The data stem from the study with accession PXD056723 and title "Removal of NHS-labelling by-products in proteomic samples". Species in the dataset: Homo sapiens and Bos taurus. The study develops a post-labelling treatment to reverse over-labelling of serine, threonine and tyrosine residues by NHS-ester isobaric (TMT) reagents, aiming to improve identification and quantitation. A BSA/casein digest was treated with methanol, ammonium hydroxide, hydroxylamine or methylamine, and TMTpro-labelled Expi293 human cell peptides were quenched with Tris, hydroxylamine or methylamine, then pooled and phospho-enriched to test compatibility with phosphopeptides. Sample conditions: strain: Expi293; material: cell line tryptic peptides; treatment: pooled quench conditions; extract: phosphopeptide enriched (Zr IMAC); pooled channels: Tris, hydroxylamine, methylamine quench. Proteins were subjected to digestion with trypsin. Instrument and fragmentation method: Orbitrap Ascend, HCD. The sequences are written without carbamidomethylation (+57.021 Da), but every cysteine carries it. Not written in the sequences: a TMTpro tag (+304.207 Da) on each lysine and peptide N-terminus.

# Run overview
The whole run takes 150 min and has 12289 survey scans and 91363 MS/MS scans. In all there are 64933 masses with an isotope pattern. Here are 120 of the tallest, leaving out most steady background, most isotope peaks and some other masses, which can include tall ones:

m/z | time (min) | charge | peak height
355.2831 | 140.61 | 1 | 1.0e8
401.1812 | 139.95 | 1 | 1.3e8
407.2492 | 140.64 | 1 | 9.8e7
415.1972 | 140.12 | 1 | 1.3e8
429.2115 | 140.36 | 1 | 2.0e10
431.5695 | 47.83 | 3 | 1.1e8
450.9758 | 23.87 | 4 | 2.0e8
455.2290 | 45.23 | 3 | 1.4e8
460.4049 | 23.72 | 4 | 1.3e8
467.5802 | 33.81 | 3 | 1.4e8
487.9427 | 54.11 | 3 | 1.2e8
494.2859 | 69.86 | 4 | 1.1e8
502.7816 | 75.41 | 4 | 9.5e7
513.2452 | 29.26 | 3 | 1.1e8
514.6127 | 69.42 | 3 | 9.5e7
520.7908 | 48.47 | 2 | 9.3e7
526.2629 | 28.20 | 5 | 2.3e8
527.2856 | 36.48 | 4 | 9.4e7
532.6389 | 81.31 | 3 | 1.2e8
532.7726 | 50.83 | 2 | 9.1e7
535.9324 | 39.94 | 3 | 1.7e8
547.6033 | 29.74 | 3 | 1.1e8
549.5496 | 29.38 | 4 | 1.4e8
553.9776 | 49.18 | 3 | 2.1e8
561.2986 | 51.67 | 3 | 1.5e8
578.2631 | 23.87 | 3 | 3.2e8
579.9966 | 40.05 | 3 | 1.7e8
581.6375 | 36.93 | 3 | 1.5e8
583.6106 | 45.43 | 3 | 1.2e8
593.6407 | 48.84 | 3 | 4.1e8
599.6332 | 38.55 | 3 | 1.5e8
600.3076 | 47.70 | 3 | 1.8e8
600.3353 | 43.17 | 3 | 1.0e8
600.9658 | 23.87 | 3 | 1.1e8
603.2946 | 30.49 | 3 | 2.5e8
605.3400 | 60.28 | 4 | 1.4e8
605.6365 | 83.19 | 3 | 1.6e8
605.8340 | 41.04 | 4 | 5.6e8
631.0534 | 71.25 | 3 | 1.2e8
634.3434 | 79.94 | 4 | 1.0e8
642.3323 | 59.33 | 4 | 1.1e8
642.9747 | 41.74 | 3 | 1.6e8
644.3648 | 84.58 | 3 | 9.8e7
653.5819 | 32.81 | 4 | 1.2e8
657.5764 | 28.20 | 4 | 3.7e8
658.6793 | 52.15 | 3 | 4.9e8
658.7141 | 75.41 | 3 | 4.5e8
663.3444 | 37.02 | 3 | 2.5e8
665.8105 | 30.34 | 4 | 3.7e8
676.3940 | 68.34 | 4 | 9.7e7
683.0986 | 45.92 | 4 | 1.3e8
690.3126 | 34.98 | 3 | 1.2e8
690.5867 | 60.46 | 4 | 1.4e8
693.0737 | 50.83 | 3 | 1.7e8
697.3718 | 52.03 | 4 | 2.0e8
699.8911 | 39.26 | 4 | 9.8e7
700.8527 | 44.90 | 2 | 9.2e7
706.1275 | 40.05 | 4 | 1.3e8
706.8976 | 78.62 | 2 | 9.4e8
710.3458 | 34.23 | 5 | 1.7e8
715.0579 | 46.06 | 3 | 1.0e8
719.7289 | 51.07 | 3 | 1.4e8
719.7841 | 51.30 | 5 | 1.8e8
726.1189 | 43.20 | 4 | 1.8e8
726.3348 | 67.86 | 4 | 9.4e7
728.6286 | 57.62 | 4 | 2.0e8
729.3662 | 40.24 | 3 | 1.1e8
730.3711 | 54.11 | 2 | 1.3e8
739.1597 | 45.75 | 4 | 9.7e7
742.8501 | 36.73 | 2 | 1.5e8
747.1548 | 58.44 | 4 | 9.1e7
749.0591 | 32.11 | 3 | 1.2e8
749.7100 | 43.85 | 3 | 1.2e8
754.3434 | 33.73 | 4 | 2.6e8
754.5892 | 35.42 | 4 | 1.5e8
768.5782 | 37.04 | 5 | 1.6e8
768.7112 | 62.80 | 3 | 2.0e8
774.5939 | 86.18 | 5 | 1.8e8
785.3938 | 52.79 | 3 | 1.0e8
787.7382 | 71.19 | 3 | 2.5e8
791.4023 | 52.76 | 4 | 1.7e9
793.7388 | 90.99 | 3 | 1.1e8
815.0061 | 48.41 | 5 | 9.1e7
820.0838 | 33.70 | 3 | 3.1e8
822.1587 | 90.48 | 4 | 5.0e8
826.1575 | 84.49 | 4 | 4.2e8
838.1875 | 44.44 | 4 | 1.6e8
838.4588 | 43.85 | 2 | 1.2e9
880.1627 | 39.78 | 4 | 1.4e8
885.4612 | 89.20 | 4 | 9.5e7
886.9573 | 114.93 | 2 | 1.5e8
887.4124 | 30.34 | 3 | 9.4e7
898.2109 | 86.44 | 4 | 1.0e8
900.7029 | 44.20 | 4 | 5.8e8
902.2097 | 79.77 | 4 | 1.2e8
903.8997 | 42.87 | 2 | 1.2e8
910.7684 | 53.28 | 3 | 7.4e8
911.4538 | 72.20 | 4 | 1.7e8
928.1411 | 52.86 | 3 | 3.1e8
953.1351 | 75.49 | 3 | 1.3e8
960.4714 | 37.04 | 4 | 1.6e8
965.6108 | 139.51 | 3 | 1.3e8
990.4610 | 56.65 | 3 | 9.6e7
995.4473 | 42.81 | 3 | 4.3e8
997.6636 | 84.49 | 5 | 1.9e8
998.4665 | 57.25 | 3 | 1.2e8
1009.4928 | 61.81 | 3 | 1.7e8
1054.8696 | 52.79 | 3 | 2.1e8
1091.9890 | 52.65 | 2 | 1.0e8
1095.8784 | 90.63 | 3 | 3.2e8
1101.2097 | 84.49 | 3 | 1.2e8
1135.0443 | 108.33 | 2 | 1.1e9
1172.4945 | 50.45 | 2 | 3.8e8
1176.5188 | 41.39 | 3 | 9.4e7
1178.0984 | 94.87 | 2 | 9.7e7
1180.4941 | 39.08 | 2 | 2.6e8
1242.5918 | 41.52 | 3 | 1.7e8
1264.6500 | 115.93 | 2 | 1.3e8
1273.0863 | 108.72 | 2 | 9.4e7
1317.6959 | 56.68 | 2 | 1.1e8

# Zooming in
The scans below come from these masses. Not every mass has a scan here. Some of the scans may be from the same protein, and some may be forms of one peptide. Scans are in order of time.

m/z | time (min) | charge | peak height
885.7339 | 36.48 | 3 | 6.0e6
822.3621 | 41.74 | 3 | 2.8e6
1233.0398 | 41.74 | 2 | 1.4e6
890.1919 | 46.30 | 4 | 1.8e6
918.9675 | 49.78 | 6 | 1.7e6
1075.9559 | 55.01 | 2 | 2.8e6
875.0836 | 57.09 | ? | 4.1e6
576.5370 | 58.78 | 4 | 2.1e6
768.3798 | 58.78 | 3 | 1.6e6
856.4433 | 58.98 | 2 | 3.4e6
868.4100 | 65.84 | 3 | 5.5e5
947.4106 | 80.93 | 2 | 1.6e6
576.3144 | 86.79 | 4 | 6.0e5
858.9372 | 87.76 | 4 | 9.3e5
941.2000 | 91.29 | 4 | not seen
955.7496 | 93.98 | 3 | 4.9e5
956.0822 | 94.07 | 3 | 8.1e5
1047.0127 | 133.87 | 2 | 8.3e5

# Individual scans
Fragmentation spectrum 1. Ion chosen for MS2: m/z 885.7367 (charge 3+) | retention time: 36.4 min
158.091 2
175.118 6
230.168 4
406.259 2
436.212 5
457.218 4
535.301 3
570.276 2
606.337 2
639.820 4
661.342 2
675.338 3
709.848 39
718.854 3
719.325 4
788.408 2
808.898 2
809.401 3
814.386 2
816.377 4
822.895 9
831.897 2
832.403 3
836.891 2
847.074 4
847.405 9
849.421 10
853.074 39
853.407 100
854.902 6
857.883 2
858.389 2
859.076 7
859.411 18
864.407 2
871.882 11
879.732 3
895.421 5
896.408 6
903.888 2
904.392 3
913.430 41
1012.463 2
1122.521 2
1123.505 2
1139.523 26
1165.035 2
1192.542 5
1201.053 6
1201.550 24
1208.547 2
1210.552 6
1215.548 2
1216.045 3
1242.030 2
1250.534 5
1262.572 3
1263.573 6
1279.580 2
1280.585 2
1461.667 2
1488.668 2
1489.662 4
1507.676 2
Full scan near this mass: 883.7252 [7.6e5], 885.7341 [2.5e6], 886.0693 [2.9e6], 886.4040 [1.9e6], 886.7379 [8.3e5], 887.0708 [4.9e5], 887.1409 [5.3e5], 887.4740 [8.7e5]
Ion assignments: y1-NH3 (158.09); y1 (175.12); b1 (406.26); y4 (436.21); y9++ (457.22); b2 (535.30); b3 (606.34); b8++ (639.82); b9++ (675.34); b10-H3PO4++ (709.85); y7 (719.33); y8 (816.38); b12-H3PO4++ (822.90); b5 (849.42); parent-H3PO4+++ (853.07); parent-H3PO4+++ iso1 (853.41); y16-H3PO4++ (854.90); b12++ (871.88); parent-H2O+++ (879.73); y9-H2O (895.42); y9-NH3 (896.41); y16++ (903.89); y16++ iso1 (904.39); y9 (913.43); y11 (1139.52); y12-H3PO4 (1208.55); y13-H3PO4 (1279.58); y13-H3PO4 iso1 (1280.59)
Putative IDs:
1. TEAQDLCRAS[Phospho]PEPPGPESSSR (prob. 0.99)

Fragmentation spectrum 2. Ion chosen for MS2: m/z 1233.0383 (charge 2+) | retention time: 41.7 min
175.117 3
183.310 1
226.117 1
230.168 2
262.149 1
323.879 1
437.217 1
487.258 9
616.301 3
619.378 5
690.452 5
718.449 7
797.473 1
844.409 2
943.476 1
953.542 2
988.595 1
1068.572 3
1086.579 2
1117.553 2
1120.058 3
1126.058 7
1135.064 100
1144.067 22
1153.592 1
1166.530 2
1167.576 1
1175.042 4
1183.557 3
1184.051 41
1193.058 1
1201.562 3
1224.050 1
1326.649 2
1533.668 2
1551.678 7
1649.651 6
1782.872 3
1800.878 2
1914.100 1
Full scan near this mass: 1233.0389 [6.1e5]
Ion assignments: y1 (175.12); y2 (262.15); y4 (487.26); y5 (616.30); b3 (619.38); a4 (690.45); b4 (718.45); y7 (844.41); y8 (943.48); b8-H3PO4 (1166.53); y10-H2O (1183.56); parent-H3PO4++ (1184.05); y10 (1201.56); y14-H3PO4 (1649.65)
Putative IDs:
1. ASRVPS[Phospho]S[Phospho]DEEVVEEPQSR (prob. 0.99)

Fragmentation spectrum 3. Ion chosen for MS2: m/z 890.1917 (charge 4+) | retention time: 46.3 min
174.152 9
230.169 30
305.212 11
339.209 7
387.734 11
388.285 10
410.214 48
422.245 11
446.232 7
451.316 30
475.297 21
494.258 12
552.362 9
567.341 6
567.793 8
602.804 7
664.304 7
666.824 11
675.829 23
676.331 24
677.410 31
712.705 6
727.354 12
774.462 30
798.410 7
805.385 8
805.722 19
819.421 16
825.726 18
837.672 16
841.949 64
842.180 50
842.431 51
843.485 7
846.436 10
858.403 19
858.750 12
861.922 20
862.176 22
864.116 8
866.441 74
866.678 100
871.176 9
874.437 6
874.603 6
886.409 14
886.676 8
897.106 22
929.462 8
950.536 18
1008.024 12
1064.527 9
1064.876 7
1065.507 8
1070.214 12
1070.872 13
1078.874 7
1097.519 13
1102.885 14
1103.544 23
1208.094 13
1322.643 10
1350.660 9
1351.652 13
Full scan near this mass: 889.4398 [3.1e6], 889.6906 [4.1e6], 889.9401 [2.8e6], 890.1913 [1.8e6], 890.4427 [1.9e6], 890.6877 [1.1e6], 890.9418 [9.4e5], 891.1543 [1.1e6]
Ion assignments: -
Putative IDs: no confident match

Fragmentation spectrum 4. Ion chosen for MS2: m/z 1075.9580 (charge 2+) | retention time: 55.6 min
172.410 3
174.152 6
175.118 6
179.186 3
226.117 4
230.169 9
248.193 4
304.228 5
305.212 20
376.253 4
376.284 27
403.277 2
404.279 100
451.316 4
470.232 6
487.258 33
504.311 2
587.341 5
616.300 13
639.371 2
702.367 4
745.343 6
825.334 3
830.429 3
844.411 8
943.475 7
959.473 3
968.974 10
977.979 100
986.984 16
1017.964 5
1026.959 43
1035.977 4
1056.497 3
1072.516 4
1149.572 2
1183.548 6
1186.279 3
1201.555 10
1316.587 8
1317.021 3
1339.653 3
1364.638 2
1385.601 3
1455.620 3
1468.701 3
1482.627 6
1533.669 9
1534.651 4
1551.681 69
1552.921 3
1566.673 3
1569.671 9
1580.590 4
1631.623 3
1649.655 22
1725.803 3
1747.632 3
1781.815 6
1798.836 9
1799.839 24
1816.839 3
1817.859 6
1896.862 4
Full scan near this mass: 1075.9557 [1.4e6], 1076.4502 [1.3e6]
Relative to scan 2, the neutral mass is about 314.16 Da lighter. The peaks in common include scan 2's y1, y4, y5, y7, y8 and y10. Shifted by that mass: scan 2's b4 to 404.28 (b1 here).
Ion assignments: y1 (175.12); int. PQ (226.12); cleaved tag (305.21); a1 (376.28); b1 (404.28); y4-NH3 (470.23); y4 (487.26); y5 (616.30); y6 (745.34); y14-H3PO4++ (825.33); y7 (844.41); y8 (943.48); parent-H3PO4++ (1026.96); y9 (1072.52); y10-H2O (1183.55); y10 (1201.56); y11 (1316.59); y12-H3PO4 (1385.60); b11-H3PO4 (1566.67); y14-H3PO4 (1649.66); y14 (1747.63)
Putative IDs:
1. VPS[Phospho]S[Phospho]DEEVVEEPQSR (prob. 0.99)

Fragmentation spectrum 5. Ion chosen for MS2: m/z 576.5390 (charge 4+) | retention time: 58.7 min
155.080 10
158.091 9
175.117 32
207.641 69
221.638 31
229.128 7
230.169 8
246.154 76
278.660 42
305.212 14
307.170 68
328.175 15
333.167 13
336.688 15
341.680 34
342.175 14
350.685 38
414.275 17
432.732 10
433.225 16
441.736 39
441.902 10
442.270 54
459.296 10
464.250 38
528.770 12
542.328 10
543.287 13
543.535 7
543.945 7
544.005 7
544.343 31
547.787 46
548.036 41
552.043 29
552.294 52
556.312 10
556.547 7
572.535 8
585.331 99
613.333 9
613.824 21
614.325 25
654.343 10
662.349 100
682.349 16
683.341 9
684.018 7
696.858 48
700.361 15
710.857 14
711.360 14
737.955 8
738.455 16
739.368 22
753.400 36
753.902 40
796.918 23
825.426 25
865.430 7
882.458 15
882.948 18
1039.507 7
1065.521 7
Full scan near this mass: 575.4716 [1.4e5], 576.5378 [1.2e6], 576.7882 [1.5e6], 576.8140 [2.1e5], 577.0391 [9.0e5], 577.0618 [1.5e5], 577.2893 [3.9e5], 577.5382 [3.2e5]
Ion assignments: int. PG (155.08); y1-NH3 (158.09); y1 (175.12); b1++ (221.64); y2-NH3 (229.13); y2 (246.15); b2++ (278.66); cleaved tag (305.21); b3++ (307.17); b4-H3PO4++ (341.68); y6++ (350.69); a1 (414.28); b6-H3PO4++ (441.74); y12+++ (441.90); b1 (442.27); y8++ (464.25); y9++ (528.77); parent-H3PO4++++ (552.04); parent-H3PO4++++ iso1 (552.29); b2 (556.31); y5 (585.33); b3 (613.33); y11++ (613.82); y11++ iso1 (614.33); y12++ (662.35); b4-H3PO4 (682.35); y13-H2O++ (696.86); y6 (700.36); b12-H3PO4++ (753.40); b12-H3PO4++ iso1 (753.90); y15-H3PO4++ (796.92); y16-H3PO4++ (825.43); y9-NH3 (1039.51)
Putative IDs:
1. HNGS[Phospho]LSPGLEARDPLEAR (prob. 0.65)
2. HNGSLS[Phospho]PGLEARDPLEAR (prob. 0.30)

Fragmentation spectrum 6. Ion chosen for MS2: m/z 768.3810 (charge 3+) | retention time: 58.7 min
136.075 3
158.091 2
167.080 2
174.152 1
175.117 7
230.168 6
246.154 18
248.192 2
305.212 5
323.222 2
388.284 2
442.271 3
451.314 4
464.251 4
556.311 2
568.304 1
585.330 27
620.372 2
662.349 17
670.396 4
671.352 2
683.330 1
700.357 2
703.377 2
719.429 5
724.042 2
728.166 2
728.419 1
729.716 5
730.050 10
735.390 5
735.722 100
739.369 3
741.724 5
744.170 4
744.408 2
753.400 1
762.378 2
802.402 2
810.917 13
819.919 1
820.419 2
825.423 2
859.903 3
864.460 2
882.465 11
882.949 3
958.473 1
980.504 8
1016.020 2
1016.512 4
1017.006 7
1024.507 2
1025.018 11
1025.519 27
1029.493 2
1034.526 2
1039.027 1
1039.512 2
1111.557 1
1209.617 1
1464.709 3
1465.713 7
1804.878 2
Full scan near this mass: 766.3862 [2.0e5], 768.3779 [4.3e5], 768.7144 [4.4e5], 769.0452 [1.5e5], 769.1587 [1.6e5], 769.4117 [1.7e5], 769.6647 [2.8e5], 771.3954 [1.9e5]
Ion assignments: y1-NH3 (158.09); y1 (175.12); y2 (246.15); cleaved tag (305.21); b1 (442.27); y8++ (464.25); b2 (556.31); y5-NH3 (568.30); y5 (585.33); y12++ (662.35); b4 (700.36); parent-H3PO4+++ (735.72); b12-H3PO4++ (753.40); parent-H2O+++ (762.38); b13-H3PO4++ (810.92); y16-H3PO4++ (825.42); b13++ (859.90); b6-H3PO4 (882.47); b16-H3PO4++ (980.50); b17-H3PO4++ (1016.02); b16++ (1029.49); y9-NH3 (1039.51); y11-NH3 (1209.62)
Putative IDs:
1. HNGSLS[Phospho]PGLEARDPLEAR (prob. 0.70)
2. HNGS[Phospho]LSPGLEARDPLEAR (prob. 0.30)

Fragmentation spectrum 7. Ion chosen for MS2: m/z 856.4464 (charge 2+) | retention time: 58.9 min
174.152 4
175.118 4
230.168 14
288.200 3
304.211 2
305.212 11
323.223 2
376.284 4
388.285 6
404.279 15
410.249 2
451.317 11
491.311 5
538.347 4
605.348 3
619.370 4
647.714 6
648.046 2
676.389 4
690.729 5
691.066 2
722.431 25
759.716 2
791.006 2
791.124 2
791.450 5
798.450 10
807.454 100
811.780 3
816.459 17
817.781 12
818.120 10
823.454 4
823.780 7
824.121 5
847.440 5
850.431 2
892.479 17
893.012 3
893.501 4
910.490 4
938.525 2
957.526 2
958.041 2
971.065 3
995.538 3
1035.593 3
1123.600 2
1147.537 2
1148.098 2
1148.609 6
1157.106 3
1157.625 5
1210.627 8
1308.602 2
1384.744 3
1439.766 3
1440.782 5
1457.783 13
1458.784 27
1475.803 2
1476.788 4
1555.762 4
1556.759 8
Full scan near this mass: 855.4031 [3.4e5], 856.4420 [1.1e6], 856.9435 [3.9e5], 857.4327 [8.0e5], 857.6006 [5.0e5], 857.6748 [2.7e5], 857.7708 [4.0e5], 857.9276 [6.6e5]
Ion assignments: cleaved tag (305.21); a1 (376.28); b1 (404.28); y1 (451.32); b2 (491.31); y2 (538.35); b4 (619.37); b5 (676.39); y4 (722.43); y5-H3PO4 (791.45); parent-H3PO4++ (807.45); b6 (823.45); parent-H2O++ (847.44); b7-H3PO4 (892.48); y6-H3PO4 (938.53); y7-H3PO4 (995.54); y9-H3PO4 (1123.60); y10-H3PO4 (1210.63); y10 (1308.60)
Putative IDs:
1. VSGAGFS[Phospho]PSSK (prob. 0.98)

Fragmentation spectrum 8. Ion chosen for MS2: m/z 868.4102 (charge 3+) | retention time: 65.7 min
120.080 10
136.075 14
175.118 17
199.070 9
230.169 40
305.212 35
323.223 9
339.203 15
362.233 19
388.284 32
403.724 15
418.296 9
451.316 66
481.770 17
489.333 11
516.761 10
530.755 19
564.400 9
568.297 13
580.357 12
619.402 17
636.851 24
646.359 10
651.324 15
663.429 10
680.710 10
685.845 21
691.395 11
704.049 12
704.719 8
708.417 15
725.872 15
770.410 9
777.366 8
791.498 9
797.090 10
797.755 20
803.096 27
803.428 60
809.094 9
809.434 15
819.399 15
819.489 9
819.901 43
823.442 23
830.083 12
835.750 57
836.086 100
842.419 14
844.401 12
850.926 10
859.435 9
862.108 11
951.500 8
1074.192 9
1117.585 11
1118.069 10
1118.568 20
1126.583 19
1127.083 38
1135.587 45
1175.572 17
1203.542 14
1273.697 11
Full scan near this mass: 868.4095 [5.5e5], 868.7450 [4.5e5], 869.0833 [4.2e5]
Ion assignments: immonium F (120.08); cleaved tag (305.21); b3-H3PO4++ (339.20); b4-H3PO4++ (403.72); y1 (451.32); b6-H3PO4++ (481.77); b6++ (530.76); y7++ (568.30); y2 (580.36); b8++ (651.32); b9-H3PO4++ (685.85); y3-NH3 (691.40); y3 (708.42); y4 (823.44); parent-H3PO4+++ (835.75); parent-H3PO4+++ iso1 (836.09); y5 (951.50); y7-H2O (1117.59); y7-NH3 (1118.57); y7 (1135.59)
Putative IDs:
1. RFS[Phospho]EGVLQS[Phospho]PSQDQEK (prob. 0.99)

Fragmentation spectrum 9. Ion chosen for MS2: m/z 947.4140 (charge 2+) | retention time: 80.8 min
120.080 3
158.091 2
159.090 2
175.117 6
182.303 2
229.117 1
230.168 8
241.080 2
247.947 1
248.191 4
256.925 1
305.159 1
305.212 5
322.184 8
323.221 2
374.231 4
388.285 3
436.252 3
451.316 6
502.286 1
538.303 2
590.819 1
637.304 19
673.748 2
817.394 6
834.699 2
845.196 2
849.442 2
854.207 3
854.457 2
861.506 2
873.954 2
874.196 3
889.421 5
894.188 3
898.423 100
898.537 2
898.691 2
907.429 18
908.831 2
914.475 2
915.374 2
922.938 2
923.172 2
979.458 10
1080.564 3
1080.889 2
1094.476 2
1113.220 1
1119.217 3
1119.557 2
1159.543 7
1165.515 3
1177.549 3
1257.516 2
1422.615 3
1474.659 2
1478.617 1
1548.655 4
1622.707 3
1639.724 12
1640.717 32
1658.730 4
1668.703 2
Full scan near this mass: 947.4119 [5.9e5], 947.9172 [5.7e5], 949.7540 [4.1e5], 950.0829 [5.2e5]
Ion assignments: immonium F (120.08); y1-NH3 (158.09); immonium W (159.09); y1 (175.12); y2-NH3 (305.16); cleaved tag (305.21); y2 (322.18); b2-H3PO4 (502.29); y4 (637.30); b5-H3PO4 (817.39); parent-H3PO4++ (898.42); b5 (915.37); y7 (979.46); y8 (1094.48); b8-H3PO4 (1159.54); y9 (1165.52); b8 (1257.52); y11 (1422.62); b10-H3PO4 (1474.66)
Putative IDs:
1. S[Phospho]QEADVQDWEFR (prob. 0.99)

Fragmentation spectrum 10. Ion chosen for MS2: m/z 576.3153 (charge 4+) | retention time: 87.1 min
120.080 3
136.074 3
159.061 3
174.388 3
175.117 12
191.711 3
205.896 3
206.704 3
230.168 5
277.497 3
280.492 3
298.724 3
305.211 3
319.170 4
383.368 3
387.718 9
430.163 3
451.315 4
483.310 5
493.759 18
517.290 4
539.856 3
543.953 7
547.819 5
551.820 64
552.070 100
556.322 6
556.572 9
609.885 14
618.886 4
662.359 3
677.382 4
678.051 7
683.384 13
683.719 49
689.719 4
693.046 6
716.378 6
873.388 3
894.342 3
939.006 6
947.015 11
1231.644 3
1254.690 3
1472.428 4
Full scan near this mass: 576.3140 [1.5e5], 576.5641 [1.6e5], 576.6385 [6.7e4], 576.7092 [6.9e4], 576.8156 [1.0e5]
Ion assignments: y1 (175.12); cleaved tag (305.21); y3 (319.17); y6++ (387.72); b3++ (483.31); y8++ (493.76); b4++ (539.86); parent-H3PO4++++ (551.82); parent-H3PO4++++ iso1 (552.07); b6-H3PO4++ (609.89)
Putative IDs:
1. KEVLAS[Phospho]PDRLWGSR (prob. 0.90)

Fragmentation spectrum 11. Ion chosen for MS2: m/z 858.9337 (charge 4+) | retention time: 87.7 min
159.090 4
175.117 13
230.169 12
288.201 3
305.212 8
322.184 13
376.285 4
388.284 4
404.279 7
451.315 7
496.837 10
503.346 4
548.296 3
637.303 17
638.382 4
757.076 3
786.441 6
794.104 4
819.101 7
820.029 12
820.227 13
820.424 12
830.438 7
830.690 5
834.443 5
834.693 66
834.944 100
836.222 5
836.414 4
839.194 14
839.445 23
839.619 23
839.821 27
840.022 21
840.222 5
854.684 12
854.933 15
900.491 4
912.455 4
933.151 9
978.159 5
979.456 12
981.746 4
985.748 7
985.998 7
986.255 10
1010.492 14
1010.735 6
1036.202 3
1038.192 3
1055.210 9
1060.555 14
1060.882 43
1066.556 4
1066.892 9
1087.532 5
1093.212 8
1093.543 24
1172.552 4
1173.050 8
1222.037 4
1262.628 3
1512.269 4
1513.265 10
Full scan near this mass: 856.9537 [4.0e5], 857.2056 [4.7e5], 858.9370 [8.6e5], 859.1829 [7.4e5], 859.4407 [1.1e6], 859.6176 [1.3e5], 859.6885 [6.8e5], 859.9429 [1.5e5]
Against scan 9, this peptide measures about 1538.89 Da heavier. Shared peaks include that scan's y1, y2, y4 and y7.
Ion assignments: immonium W (159.09); y1 (175.12); cleaved tag (305.21); y2 (322.18); a1 (376.29); b1 (404.28); b4++ (496.84); b2 (503.35); y4 (637.30); parent-H3PO4++++ (834.44); parent-NH3++++ (854.68); parent-NH3++++ iso1 (854.93); y7 (979.46); y23+++ (1010.49)
Putative IDs:
1. VVGKPAQLGTQRS[Phospho]QEADVQDWEFR (prob. 0.65)
2. VVGKPAQLGT[Phospho]QRSQEADVQDWEFR (prob. 0.20)

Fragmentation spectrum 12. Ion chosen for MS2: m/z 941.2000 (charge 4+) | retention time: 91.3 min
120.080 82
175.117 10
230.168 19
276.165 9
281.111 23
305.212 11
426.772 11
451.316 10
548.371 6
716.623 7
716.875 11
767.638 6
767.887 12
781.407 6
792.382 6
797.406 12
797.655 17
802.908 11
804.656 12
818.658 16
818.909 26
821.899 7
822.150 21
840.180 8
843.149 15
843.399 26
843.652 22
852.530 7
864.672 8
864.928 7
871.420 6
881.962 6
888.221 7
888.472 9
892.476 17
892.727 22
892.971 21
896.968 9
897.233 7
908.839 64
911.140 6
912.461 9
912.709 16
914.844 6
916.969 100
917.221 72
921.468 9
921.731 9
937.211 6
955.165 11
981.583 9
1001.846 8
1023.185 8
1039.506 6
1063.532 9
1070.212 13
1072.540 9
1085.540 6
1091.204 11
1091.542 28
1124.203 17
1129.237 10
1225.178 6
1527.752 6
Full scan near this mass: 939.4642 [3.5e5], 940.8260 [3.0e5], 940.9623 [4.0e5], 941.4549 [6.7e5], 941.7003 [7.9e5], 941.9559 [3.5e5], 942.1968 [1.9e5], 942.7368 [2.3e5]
Ion assignments: -
Putative IDs: unassigned

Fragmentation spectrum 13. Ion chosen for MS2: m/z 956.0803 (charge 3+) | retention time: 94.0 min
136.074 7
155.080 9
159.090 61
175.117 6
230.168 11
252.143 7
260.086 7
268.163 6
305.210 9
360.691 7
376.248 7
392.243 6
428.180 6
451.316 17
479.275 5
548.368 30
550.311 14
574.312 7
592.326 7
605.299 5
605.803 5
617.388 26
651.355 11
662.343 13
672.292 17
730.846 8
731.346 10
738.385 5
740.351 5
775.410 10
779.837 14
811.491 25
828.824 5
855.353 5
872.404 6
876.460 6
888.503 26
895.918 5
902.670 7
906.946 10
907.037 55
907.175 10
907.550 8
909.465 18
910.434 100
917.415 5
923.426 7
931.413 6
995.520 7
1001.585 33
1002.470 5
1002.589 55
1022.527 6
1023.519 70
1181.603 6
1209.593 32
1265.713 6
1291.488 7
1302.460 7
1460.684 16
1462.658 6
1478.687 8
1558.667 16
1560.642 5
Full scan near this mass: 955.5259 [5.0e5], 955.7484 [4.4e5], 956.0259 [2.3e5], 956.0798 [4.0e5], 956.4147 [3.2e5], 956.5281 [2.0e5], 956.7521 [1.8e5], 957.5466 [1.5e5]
Ion assignments: -
Putative IDs: unassigned

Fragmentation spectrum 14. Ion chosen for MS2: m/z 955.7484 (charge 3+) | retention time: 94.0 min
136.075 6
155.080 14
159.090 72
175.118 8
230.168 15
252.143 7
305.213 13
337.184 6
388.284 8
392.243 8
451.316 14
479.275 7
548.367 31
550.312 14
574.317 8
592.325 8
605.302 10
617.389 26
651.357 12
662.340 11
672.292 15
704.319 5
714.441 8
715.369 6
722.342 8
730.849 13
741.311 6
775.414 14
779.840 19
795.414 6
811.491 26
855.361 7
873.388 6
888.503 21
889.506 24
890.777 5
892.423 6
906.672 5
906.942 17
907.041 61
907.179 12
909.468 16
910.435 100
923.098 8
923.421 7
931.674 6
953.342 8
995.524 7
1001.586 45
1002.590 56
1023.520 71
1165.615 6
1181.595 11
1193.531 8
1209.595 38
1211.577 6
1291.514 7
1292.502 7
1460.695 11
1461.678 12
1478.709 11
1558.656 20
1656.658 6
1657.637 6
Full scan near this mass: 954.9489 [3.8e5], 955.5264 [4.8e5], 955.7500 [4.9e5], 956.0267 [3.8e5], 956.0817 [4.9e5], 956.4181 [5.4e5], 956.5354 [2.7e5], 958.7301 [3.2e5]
Ion assignments: y1 (175.12); y11++ (605.30); y7 (795.41); y8-H2O (892.42); y8 (910.44); parent-H3PO4+++ (923.10); y9 (1023.52); y11 (1209.60); b13-H3PO4 (1558.66); b13 (1656.66)
Putative IDs:
1. TVEGNQT[Phospho]SSSGGS[Phospho]VSIDLGDTSFR (prob. 0.10)
2. TVEGNQTS[Phospho]SSGGS[Phospho]VSIDLGDTSFR (prob. 0.05)
3. TVEGNQT[Phospho]S[Phospho]SSGGSVSIDLGDTSFR (prob. 0.05)
4. TVEGNQT[Phospho]SSS[Phospho]GGSVSIDLGDTSFR (prob. 0.05)

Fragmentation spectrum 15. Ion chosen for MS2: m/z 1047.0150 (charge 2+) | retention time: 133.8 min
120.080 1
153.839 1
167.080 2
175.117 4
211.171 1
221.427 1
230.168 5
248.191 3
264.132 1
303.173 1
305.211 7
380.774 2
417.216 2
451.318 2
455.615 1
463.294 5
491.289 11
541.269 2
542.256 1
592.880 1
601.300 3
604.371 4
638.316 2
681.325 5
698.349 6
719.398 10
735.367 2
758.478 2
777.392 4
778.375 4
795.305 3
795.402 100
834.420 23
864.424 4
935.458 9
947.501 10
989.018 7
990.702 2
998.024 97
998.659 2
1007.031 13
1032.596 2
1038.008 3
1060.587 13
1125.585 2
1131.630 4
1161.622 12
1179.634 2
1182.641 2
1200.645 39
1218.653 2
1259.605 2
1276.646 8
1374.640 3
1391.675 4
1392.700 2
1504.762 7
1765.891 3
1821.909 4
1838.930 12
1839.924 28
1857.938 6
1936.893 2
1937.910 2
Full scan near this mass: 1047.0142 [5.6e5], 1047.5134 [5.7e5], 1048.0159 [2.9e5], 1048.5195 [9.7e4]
Ion assignments: y1 (175.12); y3 (303.17); cleaved tag (305.21); y5 (417.22); a1 (463.29); b1 (491.29); y7 (601.30); b2 (604.37); y8-NH3 (681.33); y8 (698.35); b3 (719.40); y9-H2O (777.39); y9-NH3 (778.38); y9 (795.40); b4 (834.42); y10-H3PO4 (864.42); y11-H3PO4 (935.46); b5 (947.50); parent-H3PO4++ (998.02); a6 (1032.60); parent-H2O++ (1038.01); b6 (1060.59); b7 (1131.63); y13-H3PO4 (1161.62); b8-H3PO4 (1200.65); y13 (1259.61); y14-H3PO4 (1276.65); y14 (1374.64); y15-H3PO4 (1391.68); y16-H3PO4 (1504.76)
Putative IDs:
1. WLDDLLAS[Phospho]PPPSGGGAR (prob. 0.99)

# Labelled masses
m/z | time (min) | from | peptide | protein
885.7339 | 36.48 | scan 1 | TEAQDLCRAS[Phospho]PEPPGPESSSR | TNKS1BP1
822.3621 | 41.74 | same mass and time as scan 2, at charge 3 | ASRVPS[Phospho]S[Phospho]DEEVVEEPQSR | TNKS1BP1
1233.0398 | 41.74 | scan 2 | ASRVPS[Phospho]S[Phospho]DEEVVEEPQSR | TNKS1BP1
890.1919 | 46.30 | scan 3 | unlabelled | -
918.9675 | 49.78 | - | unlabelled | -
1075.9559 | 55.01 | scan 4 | VPS[Phospho]S[Phospho]DEEVVEEPQSR | TNKS1BP1
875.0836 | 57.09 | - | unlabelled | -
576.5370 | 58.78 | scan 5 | HNGS[Phospho]LSPGLEARDPLEAR (site uncertain) | TNKS1BP1
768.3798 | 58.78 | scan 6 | HNGSLS[Phospho]PGLEARDPLEAR (site uncertain) | TNKS1BP1
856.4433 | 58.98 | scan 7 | VSGAGFS[Phospho]PSSK | TNKS1BP1
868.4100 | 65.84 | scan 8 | RFS[Phospho]EGVLQS[Phospho]PSQDQEK | TNKS1BP1
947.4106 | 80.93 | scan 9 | S[Phospho]QEADVQDWEFR | TNKS1BP1
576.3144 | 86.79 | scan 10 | KEVLAS[Phospho]PDRLWGSR | TNKS1BP1
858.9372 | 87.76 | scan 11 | VVGKPAQLGTQRS[Phospho]QEADVQDWEFR (site uncertain) | TNKS1BP1
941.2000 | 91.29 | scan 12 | unlabelled | -
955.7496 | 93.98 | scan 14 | TVEGNQT[Phospho]SSSGGS[Phospho]VSIDLGDTSFR (only a guess) | MUC19, if the peptide is right
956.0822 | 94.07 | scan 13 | unlabelled | -
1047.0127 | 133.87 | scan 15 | WLDDLLAS[Phospho]PPPSGGGAR | TNKS1BP1

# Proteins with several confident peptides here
- Scans 1, 2, 4, 5, 6, 7, 8, 9, 10, 11 and 15: 10 peptides of 182 kDa tankyrase-1-binding protein (TNKS1BP1, Q9C0C2). These scans cover residues 173-186, 427-442, 663-700, 824-847, 1132-1142, 1380-1397 and 1615-1632 of its 1729 residues.